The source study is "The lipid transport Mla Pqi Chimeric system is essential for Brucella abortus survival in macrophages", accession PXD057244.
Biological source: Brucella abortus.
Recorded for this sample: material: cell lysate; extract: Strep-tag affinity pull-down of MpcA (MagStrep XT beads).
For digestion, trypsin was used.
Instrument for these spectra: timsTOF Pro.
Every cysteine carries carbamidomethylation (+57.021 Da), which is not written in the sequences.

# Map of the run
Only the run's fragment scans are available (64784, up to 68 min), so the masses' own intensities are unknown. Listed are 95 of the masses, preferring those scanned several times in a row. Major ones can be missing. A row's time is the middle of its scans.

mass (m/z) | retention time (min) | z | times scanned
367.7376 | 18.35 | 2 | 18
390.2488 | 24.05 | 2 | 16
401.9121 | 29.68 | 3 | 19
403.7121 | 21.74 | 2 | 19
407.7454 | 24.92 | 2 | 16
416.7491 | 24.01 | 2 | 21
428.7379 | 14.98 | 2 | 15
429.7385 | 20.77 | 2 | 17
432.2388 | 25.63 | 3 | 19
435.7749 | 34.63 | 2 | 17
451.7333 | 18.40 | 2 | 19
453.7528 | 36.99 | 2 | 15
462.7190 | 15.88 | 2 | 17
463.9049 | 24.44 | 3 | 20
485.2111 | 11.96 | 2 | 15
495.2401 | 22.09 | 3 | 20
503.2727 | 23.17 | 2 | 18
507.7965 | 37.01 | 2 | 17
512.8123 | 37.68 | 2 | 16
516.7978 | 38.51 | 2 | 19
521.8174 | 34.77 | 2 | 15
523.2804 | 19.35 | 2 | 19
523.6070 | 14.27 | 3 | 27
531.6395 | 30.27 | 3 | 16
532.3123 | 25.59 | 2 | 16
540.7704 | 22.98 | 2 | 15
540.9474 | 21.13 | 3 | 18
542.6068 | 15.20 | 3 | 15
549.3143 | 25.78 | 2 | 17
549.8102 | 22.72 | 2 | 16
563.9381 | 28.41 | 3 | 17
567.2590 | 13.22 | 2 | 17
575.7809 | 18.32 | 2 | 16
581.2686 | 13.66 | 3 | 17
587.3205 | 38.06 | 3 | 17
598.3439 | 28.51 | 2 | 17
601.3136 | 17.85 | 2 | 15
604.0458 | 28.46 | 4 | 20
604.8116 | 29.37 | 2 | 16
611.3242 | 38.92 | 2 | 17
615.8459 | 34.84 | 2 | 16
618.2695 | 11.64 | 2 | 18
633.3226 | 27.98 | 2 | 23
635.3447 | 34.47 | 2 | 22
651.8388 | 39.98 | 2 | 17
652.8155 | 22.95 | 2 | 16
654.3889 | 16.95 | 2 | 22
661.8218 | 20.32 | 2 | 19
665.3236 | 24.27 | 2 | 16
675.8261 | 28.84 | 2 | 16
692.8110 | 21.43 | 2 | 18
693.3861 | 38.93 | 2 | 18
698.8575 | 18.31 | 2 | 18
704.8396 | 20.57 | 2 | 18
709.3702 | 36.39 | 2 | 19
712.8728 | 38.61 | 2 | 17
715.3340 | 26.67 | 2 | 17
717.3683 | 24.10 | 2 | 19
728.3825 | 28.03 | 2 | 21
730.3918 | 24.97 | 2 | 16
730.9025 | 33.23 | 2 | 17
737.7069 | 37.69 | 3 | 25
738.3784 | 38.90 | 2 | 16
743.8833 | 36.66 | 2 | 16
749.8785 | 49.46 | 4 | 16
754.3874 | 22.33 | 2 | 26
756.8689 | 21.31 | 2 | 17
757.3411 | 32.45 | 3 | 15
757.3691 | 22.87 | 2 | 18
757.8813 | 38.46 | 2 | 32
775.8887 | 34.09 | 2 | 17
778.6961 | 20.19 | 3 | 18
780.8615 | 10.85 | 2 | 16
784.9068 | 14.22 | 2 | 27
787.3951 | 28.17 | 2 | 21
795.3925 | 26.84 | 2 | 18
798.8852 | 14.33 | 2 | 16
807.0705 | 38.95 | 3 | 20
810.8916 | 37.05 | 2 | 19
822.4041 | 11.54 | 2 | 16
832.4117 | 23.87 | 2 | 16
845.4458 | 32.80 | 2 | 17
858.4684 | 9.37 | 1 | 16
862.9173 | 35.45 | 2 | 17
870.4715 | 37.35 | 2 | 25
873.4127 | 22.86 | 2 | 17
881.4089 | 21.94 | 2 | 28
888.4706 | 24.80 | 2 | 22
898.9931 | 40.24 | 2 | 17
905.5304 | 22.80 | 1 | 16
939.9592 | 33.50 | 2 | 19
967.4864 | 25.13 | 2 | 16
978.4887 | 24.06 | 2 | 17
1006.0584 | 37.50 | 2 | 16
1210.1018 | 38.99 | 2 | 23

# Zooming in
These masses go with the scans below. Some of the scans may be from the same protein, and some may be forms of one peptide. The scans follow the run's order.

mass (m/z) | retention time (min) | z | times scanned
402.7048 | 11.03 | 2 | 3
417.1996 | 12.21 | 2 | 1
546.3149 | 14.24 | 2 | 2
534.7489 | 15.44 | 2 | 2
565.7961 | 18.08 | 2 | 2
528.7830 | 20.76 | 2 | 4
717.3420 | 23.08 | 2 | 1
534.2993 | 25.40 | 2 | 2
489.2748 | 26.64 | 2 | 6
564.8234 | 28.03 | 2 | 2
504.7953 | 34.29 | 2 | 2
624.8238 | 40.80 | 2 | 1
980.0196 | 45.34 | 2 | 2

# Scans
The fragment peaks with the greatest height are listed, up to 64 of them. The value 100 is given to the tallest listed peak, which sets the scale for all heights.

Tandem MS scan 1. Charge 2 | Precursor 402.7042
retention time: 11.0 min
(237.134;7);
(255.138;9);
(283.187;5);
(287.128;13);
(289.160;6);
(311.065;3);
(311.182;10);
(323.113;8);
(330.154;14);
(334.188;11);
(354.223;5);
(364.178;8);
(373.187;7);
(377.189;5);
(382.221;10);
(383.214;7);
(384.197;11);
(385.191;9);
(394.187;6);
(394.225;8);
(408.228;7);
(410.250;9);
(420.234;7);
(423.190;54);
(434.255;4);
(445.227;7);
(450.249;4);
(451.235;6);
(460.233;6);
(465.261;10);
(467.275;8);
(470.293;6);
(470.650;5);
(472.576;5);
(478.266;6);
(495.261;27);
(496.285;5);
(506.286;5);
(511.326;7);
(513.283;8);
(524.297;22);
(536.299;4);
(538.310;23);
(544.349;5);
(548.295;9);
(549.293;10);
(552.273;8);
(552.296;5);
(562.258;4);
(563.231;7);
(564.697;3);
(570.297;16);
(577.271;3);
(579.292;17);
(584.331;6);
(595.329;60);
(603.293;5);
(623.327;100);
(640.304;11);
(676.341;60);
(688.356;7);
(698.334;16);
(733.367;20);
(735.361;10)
Marked peaks: 423.190 (y4); 579.292 (y5); 676.341 (y6); 733.367 (y7); 382.221 (b4); 623.327 (b7); 562.258 (y5-17); 548.295 (b6-18); 595.329 (a7); 394.187 (prec-17^2); 311.182 (GPR internal)
Possible sequences:
* AGPRPSGY | 0.99
Protein: Antifreeze protein, type I (BAB2_0047, Q2YIF2)

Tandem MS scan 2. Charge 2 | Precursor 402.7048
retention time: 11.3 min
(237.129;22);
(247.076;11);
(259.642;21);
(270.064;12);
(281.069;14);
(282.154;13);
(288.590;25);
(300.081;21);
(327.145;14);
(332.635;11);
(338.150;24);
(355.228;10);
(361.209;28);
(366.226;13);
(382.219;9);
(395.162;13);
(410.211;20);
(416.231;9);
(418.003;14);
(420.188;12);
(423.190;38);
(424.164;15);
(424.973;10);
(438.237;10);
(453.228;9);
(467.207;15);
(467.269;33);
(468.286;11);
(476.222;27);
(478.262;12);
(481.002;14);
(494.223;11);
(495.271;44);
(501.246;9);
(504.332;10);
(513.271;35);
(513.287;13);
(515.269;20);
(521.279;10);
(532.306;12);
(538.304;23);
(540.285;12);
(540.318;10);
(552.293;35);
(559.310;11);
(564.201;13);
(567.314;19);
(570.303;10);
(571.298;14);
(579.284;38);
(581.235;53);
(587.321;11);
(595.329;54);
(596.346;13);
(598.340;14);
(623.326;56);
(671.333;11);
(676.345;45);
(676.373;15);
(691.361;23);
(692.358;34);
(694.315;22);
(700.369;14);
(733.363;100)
Same precursor as scan 1 and at about the same time. Shared peaks include that scan's b4, b7, y4, y5, y6 and y7.
Marked peaks: 423.190 (y4); 579.284 (y5); 676.345 (y6); 733.363 (y7); 382.219 (b4); 623.326 (b7); 595.329 (a7); 495.271 (PRPSG internal)
Possible sequences:
* AGPRPSGY | 0.99
Protein: Antifreeze protein, type I (BAB2_0047, Q2YIF2)

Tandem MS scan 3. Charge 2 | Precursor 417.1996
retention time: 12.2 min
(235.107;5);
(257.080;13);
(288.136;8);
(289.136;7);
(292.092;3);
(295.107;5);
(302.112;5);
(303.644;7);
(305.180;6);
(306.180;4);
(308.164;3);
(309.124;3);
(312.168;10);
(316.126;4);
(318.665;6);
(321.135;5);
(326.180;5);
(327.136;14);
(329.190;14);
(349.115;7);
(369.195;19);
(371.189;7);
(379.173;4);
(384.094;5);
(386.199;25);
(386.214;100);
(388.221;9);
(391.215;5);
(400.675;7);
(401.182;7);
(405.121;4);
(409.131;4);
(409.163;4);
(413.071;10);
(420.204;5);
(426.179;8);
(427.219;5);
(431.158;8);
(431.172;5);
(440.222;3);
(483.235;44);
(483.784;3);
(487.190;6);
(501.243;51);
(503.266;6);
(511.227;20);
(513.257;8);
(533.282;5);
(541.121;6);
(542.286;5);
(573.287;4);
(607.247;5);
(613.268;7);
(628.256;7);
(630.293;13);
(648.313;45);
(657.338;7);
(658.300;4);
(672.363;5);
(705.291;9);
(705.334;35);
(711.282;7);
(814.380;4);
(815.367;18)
Marked peaks: 329.190 (y3); 386.214 (y4); 501.243 (y5); 648.313 (y6); 705.334 (y7); 312.168 (y3-17); 369.195 (y4-17); 483.235 (y5-18); 630.293 (y6-18); 316.126 (b3-17); 431.158 (b4-17); 487.190 (b5-18)
Possible sequences:
* QGFDGPGR | 0.99
Protein: Antifreeze protein, type I (BAB2_0047, Q2YIF2)

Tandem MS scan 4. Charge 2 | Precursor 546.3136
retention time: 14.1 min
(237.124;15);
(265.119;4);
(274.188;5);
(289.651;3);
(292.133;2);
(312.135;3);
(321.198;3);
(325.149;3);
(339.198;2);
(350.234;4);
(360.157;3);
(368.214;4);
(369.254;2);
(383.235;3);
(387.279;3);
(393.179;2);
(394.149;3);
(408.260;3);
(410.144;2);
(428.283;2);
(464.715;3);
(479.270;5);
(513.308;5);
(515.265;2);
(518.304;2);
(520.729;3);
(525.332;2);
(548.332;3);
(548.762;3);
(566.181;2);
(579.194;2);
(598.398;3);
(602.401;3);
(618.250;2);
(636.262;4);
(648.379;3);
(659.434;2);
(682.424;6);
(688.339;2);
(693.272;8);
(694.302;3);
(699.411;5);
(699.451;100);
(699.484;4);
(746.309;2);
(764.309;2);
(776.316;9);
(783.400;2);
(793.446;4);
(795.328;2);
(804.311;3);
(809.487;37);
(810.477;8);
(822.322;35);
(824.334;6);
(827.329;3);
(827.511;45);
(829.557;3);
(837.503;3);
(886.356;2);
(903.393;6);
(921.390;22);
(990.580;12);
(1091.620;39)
Marked peaks: 274.188 (y2); 387.279 (y3); 602.401 (y5); 699.451 (y6); 350.234 (y6^2); 827.511 (y7); 990.580 (y8); 265.119 (b2); 393.179 (b3); 682.424 (y6-17); 810.477 (y7-17); 688.339 (b6-17); 237.124 (a2); 1091.620 (prec); 292.133 (YQ internal)
Possible sequences:
* TYQPSKIVR | 0.99
Protein: Large ribosomal subunit protein bL34 (rpmH, Q576U2)

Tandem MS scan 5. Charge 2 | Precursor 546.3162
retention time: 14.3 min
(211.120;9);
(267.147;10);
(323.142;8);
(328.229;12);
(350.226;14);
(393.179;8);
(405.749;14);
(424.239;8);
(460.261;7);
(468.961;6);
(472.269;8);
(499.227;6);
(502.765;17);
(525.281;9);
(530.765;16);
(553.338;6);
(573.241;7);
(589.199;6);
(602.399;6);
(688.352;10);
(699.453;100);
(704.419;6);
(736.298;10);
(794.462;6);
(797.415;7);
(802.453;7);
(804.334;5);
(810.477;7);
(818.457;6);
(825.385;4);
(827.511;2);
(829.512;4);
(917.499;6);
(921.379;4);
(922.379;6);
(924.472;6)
The same precursor as scan 4 and at about the same time. The peaks in common include that scan's b3, y5, y6, y6^2 and y7.
Marked peaks: 602.399 (y5); 699.453 (y6); 350.226 (y6^2); 827.511 (y7); 393.179 (b3); 818.457 (b7); 917.499 (b8); 810.477 (y7-17); 405.749 (y7-17^2)
Possible sequences:
* TYQPSKIVR | 0.99
Protein: Large ribosomal subunit protein bL34 (rpmH, Q576U2)

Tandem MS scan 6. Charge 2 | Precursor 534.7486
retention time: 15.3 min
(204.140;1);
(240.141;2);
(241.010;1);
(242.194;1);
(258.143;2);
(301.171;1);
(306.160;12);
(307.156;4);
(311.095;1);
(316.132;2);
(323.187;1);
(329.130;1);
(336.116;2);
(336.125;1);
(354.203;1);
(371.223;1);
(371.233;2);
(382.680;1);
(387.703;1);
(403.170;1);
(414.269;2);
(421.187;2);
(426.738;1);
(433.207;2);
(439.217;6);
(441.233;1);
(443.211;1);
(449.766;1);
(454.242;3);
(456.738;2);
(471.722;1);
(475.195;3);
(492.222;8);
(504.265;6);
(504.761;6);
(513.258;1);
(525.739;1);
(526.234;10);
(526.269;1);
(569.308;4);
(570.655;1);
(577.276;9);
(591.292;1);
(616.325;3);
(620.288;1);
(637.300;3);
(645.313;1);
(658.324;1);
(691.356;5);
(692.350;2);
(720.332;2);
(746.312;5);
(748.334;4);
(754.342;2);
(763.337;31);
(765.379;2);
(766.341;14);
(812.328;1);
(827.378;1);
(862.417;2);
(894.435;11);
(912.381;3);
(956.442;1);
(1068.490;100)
Marked peaks: 306.160 (y2); 421.187 (y3); 577.276 (y5); 912.381 (y8); 492.222 (b4); 591.292 (b5); 763.337 (b7); 403.170 (y3-18); 475.195 (b4-17); 746.312 (b7-17); 525.739 (prec-18^2); 526.234 (prec-17^2); 1068.490 (prec)
Possible sequences:
* RGYDVGDMR | 0.99
Protein: Antifreeze protein, type I (BAB2_0047, Q2YIF2)

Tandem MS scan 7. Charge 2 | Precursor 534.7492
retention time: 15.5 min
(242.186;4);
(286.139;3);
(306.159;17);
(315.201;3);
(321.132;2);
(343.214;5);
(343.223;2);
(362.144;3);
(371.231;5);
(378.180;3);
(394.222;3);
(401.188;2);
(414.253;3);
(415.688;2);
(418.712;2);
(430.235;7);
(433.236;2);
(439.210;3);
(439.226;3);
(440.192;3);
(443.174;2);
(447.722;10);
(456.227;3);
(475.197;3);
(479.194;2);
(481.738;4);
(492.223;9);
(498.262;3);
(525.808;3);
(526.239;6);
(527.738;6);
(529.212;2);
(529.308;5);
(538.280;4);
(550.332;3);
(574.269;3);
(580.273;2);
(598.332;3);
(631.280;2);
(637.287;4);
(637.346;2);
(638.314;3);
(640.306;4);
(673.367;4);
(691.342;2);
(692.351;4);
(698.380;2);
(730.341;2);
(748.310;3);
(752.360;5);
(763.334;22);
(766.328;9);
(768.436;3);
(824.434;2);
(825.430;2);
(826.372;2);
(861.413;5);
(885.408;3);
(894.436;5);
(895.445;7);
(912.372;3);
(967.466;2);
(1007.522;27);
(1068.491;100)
The same precursor as scan 6 and at about the same time. Shared peaks include that scan's b4, b7, y2 and y8.
Marked peaks: 306.159 (y2); 912.372 (y8); 492.223 (b4); 763.334 (b7); 475.197 (b4-17); 574.269 (b5-17); 631.280 (b6-17); 526.239 (prec-17^2); 1068.491 (prec)
Possible sequences:
* RGYDVGDMR | 0.90
Protein: Antifreeze protein, type I (BAB2_0047, Q2YIF2)

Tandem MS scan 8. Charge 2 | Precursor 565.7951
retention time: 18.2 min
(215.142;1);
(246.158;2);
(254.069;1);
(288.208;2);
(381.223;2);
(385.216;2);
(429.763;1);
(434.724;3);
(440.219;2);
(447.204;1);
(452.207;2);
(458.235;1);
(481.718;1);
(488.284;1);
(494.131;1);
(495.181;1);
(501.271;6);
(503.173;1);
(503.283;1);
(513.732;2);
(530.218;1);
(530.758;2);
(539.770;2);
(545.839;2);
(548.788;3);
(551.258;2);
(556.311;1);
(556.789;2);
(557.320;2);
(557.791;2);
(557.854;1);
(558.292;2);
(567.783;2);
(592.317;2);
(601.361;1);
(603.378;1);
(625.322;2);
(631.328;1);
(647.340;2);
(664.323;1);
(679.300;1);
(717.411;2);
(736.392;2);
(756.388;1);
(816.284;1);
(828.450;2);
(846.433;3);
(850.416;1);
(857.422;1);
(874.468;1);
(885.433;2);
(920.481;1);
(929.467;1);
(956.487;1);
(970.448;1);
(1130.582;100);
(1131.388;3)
Marked peaks: 246.158 (y2); 488.284 (y4); 601.361 (y5); 501.271 (y8^2); 530.218 (b4); 756.388 (b6); 885.433 (b7); 956.487 (b8); 556.789 (prec-18^2); 1130.582 (prec)
Possible sequences:
* EREDLLEAR | 0.90
Protein: Phosphoglycerate mutase family (BruAb1_0444, Q57EU4)

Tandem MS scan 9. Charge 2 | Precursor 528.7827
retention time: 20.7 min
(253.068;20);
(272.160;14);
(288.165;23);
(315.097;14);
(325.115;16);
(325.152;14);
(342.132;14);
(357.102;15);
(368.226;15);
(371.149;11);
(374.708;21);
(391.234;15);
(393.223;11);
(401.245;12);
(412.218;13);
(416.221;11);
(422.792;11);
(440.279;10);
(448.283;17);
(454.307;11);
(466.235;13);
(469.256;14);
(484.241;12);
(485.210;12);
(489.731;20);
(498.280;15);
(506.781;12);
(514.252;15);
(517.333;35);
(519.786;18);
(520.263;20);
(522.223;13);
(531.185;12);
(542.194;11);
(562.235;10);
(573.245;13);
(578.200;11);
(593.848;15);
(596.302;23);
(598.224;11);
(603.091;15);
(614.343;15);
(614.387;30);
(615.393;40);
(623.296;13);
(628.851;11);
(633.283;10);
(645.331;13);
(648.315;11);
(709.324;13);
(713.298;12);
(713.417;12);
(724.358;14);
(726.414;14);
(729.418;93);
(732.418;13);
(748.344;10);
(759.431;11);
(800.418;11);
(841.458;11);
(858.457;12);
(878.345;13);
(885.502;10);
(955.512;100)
Marked peaks: 517.333 (y5); 614.387 (y6); 729.418 (y7); 858.457 (y8); 955.512 (y9); 724.358 (b7); 469.256 (y9-18^2); 522.223 (b5-18); 519.786 (prec-18^2); 520.263 (prec-17^2); 272.160 (ALS internal); 342.132 (PED internal)
Possible sequences:
* TPEDPALSVK | 0.99
Protein: Dihydroorotate dehydrogenase (quinone) (pyrD, Q57F47)

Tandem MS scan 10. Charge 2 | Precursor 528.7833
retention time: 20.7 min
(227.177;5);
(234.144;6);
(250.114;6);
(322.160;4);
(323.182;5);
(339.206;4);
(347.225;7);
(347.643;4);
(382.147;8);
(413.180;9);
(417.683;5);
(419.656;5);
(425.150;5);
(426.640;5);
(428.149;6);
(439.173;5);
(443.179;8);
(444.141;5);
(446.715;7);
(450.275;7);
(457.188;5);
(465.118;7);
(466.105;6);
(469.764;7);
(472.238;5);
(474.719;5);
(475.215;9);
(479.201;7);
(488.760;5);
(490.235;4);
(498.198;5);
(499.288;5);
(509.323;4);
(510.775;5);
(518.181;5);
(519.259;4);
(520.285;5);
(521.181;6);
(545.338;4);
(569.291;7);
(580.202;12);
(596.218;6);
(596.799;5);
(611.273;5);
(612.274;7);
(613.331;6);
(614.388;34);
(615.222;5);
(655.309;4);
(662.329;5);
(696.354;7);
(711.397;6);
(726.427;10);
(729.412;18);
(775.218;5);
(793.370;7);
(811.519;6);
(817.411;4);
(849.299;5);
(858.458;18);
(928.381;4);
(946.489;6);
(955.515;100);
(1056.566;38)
Same precursor as scan 9 and at about the same time. Recurring here: scan 9's y6, y7, y8 and y9.
Marked peaks: 614.388 (y6); 729.412 (y7); 858.458 (y8); 955.515 (y9); 443.179 (b4); 611.273 (b6); 711.397 (y7-18); 793.370 (b8-18); 1056.566 (prec)
Possible sequences:
* TPEDPALSVK | 0.99
Protein: Dihydroorotate dehydrogenase (quinone) (pyrD, Q57F47)

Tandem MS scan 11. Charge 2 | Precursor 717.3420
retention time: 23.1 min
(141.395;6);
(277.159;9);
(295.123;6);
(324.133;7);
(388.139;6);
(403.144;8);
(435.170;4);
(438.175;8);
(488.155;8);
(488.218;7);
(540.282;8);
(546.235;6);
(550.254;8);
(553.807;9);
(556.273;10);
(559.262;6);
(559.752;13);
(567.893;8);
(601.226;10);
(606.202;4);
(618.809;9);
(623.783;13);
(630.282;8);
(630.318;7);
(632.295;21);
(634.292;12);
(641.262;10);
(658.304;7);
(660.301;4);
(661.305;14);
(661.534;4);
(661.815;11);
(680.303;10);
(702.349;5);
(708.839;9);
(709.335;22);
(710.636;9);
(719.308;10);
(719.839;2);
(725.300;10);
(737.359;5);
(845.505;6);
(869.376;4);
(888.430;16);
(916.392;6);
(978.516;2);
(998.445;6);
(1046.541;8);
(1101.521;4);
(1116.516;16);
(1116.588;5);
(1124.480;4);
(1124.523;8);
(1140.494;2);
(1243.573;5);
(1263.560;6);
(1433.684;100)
Marked peaks: 702.349 (y6); 888.430 (y8); 1116.516 (y10); 1263.560 (y11); 632.295 (y11^2); 869.376 (b8); 998.445 (b9); 1140.494 (b11); 277.159 (y2-17); 550.254 (y10-17^2); 623.783 (y11-17^2); 708.839 (prec-17^2); 1433.684 (prec); 438.175 (NEGH internal)
Possible sequences:
* LGFNNEGHEAAFK | 0.99
Protein: Dihydroorotate dehydrogenase (quinone) (pyrD, Q57F47)

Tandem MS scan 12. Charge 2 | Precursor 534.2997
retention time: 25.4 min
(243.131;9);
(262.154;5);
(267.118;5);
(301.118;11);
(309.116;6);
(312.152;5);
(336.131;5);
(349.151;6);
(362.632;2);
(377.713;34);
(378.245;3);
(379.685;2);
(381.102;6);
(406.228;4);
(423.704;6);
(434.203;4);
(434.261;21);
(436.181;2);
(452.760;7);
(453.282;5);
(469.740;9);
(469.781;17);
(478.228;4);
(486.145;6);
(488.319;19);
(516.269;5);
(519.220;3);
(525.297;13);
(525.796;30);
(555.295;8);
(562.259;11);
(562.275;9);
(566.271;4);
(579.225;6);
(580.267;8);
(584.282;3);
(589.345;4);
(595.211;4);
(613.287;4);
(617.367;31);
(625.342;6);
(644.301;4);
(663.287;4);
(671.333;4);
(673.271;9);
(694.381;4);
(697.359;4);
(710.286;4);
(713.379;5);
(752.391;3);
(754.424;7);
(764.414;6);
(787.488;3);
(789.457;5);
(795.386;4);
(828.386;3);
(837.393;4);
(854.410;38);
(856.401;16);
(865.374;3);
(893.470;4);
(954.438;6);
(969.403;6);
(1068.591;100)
Marked peaks: 262.154 (y2); 488.319 (y4); 617.367 (y5); 754.424 (y6); 377.713 (y6^2); 434.261 (y7^2); 469.781 (y8^2); 580.267 (b5); 893.470 (b8); 562.259 (b5-18); 525.297 (prec-18^2)
Possible sequences:
* EALHELLSR | 0.99
Protein: Dihydroorotate dehydrogenase (quinone) (pyrD, Q57F47)

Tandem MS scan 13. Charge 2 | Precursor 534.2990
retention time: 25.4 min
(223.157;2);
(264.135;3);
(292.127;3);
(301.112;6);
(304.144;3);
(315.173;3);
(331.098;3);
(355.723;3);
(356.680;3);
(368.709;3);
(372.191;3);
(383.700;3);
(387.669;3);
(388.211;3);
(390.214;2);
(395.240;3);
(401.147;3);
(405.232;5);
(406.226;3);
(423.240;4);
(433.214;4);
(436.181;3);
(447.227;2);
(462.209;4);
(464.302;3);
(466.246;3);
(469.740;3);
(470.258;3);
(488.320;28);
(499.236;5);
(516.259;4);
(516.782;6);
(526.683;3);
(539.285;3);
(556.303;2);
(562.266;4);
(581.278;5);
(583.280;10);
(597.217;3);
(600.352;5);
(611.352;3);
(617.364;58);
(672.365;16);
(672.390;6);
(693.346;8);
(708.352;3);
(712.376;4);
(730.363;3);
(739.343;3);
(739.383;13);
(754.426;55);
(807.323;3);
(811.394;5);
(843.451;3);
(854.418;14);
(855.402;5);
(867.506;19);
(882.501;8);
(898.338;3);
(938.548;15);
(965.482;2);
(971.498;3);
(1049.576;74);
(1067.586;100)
The same precursor as scan 12 and at about the same time. Recurring here: that scan's y4, y5 and y6.
Marked peaks: 488.320 (y4); 617.364 (y5); 754.426 (y6); 867.506 (y7); 938.548 (y8); 693.346 (b6); 368.709 (y6-18^2); 433.214 (b4-18); 562.266 (b5-18); 1067.586 (prec)
Possible sequences:
* EALHELLSR | 0.99
Protein: Dihydroorotate dehydrogenase (quinone) (pyrD, Q57F47)

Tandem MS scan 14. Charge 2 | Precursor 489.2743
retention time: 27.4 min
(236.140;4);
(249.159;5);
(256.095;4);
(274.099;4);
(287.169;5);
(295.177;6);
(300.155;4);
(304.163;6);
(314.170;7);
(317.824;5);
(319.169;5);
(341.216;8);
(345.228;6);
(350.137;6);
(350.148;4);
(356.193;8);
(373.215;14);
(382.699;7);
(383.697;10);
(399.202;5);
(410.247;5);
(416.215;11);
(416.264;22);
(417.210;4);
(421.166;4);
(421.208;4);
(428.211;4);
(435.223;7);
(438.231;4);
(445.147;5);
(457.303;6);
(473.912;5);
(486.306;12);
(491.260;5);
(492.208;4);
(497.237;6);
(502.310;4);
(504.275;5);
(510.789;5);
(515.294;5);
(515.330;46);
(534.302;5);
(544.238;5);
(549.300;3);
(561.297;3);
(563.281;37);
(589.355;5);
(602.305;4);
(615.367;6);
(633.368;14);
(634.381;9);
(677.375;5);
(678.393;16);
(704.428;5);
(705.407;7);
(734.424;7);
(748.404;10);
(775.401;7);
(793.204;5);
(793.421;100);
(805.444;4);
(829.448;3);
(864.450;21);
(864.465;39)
Marked peaks: 345.228 (y3); 416.264 (y4); 515.330 (y5); 678.393 (y6); 793.421 (y7); 864.450 (y8); 300.155 (b3); 341.216 (VAGI internal); 350.137 (ADY internal)
Possible sequences:
* IADYVAGIR | 0.99
Protein: Dihydroorotate dehydrogenase (quinone) (pyrD, Q57F47)

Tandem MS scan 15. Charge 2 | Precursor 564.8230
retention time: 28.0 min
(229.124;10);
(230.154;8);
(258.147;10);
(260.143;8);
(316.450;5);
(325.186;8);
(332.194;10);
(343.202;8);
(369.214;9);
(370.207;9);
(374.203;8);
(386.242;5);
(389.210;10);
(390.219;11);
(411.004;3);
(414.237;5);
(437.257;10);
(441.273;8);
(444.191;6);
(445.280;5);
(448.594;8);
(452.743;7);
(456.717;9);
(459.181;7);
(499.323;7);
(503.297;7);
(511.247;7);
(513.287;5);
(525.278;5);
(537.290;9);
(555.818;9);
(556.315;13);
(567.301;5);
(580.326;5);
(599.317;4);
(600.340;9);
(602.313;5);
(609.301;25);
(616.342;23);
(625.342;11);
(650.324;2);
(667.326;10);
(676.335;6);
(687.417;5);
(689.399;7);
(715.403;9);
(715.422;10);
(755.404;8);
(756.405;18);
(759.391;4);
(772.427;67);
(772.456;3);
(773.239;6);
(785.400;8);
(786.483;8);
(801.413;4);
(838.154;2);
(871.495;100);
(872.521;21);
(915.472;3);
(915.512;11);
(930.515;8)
Marked peaks: 332.194 (y3); 389.210 (y4); 616.342 (y6); 715.403 (y7); 772.427 (y8); 871.495 (y9); 258.147 (b3); 414.237 (b5); 599.317 (y6-17); 755.404 (y8-17); 230.154 (a3); 386.242 (a5); 555.818 (prec-18^2); 556.315 (prec-17^2); 370.207 (VGVN internal)
Possible sequences:
* SGIVGVNIGANK | 0.99
Protein: Dihydroorotate dehydrogenase (quinone) (pyrD, Q57F47)

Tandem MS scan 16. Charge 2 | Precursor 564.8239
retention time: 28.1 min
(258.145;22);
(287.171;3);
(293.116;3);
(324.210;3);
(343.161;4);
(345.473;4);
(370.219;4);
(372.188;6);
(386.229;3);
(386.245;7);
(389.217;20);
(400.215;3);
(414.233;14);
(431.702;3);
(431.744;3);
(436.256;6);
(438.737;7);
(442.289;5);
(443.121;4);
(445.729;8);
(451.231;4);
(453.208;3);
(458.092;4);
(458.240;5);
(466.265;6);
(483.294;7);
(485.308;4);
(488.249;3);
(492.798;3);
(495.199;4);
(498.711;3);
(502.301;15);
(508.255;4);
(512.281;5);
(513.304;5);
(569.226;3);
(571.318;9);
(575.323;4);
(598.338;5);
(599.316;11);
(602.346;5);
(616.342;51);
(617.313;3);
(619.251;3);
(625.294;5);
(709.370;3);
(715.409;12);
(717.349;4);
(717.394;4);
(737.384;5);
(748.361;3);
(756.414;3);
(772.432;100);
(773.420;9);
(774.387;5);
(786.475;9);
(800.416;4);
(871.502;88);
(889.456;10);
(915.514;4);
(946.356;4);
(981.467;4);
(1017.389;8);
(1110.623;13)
Same precursor as scan 15 and at about the same time. The peaks in common include that scan's b3, b5, y4, y6, y7, y8 and y9.
Marked peaks: 389.217 (y4); 502.301 (y5); 616.342 (y6); 715.409 (y7); 772.432 (y8); 871.502 (y9); 436.256 (y9^2); 492.798 (y10^2); 258.145 (b3); 414.233 (b5); 513.304 (b6); 372.188 (y4-17); 599.316 (y6-17); 485.308 (a6)
Possible sequences:
* SGIVGVNIGANK | 0.99
Protein: Dihydroorotate dehydrogenase (quinone) (pyrD, Q57F47)

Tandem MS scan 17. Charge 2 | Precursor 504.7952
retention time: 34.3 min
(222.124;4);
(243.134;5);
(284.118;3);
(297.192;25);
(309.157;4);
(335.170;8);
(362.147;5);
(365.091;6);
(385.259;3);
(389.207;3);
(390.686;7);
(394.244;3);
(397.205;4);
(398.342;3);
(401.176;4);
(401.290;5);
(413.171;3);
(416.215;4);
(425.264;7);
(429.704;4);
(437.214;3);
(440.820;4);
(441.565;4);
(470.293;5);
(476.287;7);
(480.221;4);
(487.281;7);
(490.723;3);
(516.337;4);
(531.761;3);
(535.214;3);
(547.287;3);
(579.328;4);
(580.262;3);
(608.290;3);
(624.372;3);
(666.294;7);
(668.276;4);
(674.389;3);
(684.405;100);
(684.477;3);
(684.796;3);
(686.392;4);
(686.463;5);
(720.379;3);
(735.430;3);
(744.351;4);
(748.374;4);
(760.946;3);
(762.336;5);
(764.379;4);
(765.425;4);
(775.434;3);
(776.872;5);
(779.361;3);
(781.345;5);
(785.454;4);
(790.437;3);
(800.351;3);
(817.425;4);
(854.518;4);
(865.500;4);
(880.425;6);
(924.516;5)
Marked peaks: 401.290 (y3); 684.405 (y6); 854.518 (y8); 476.287 (y9^2); 397.205 (LPGE internal)
Possible sequences:
* GPGLPGEILR | 0.90
Protein: Dihydroorotate dehydrogenase (quinone) (pyrD, Q57F47)

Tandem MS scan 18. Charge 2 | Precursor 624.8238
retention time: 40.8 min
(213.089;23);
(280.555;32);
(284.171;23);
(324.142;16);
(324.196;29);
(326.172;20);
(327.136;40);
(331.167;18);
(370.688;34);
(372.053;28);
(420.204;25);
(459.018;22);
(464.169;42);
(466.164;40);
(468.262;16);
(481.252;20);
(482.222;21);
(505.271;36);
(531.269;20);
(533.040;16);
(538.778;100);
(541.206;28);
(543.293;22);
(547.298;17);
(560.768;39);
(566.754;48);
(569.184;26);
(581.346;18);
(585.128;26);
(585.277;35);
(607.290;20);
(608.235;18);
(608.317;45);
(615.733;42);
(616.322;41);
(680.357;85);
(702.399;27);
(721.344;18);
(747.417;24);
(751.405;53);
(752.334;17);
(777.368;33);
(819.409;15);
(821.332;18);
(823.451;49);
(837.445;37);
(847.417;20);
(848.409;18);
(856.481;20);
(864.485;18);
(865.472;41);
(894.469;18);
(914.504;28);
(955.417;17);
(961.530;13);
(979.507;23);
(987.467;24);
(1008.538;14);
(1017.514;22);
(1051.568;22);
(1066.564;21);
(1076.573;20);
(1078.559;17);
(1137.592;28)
Marked peaks: 420.204 (y3); 680.357 (y5); 751.405 (y6); 864.485 (y7); 979.507 (y8); 1076.573 (y9); 538.778 (y9^2); 481.252 (y8-18^2); 616.322 (prec-17^2); 326.172 (PDL internal)
Possible sequences:
* TAPDLAFIMNR | 0.99
Protein: Segregation and condensation protein B (BruAb1_0893, Q57DM6)

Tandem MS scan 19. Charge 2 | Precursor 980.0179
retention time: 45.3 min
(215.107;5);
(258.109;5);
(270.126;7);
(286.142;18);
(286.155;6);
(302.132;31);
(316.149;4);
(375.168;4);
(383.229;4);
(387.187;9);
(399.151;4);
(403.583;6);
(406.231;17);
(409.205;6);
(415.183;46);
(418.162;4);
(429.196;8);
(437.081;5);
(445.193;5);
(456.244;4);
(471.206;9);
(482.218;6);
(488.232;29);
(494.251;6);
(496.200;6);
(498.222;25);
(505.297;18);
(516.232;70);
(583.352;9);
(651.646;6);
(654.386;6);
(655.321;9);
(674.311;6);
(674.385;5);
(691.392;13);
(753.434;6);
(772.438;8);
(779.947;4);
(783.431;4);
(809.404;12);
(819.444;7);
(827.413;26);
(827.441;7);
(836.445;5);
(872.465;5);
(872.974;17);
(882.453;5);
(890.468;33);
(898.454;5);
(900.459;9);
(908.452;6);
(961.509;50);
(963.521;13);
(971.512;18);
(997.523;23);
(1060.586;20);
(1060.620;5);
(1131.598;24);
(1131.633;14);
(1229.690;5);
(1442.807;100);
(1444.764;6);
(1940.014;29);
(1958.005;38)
Marked peaks: nothing assigned
Possible sequences: no peptide assigned
Seems to contain ions of: DVAETPTLAVAAQWVTSAK (2+, m/z 979.51): 286.142 (b3); 406.231 (y4); 415.183 (b4); 505.297 (y5); 516.232 (b5); 827.413 (b8); 890.468 (y8); 898.454 (b9); 961.509 (y9); 997.523 (b10); 1060.586 (y10); 1442.807 (y14)

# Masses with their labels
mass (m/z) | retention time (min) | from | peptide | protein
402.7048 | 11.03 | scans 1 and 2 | AGPRPSGY | Antifreeze protein, type I (Q2YIF2)
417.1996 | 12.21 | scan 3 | QGFDGPGR | Antifreeze protein, type I (Q2YIF2)
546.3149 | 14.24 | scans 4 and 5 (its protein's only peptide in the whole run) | TYQPSKIVR | rpmH (rests on one peptide)
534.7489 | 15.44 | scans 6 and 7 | RGYDVGDMR | Antifreeze protein, type I (Q2YIF2)
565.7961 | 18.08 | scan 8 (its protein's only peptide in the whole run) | EREDLLEAR | Phosphoglycerate mutase family (Q57EU4) (rests on one peptide)
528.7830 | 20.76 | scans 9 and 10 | TPEDPALSVK | pyrD
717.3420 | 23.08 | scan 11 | LGFNNEGHEAAFK | pyrD
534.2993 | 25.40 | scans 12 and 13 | EALHELLSR | pyrD
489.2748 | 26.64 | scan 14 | IADYVAGIR | pyrD
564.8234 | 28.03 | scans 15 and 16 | SGIVGVNIGANK | pyrD
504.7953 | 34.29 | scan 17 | GPGLPGEILR | pyrD
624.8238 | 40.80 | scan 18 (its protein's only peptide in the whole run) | TAPDLAFIMNR | Segregation and condensation protein B (Q57DM6) (rests on one peptide)
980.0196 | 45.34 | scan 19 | unassigned | -

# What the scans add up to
- Scans 1, 2, 3, 6 and 7: 3 peptides of Antifreeze protein, type I (BAB2_0047, Q2YIF2). These scans cover residues 46-53, 82-90 and 125-132 of its 132 residues.
- Scans 9, 10, 11, 12, 13, 14, 15, 16 and 17: 6 peptides of Dihydroorotate dehydrogenase (quinone) (pyrD, Q57F47). These scans cover residues 38-47, 112-124, 133-144, 150-158, 186-194 and 323-332 of its 364 residues.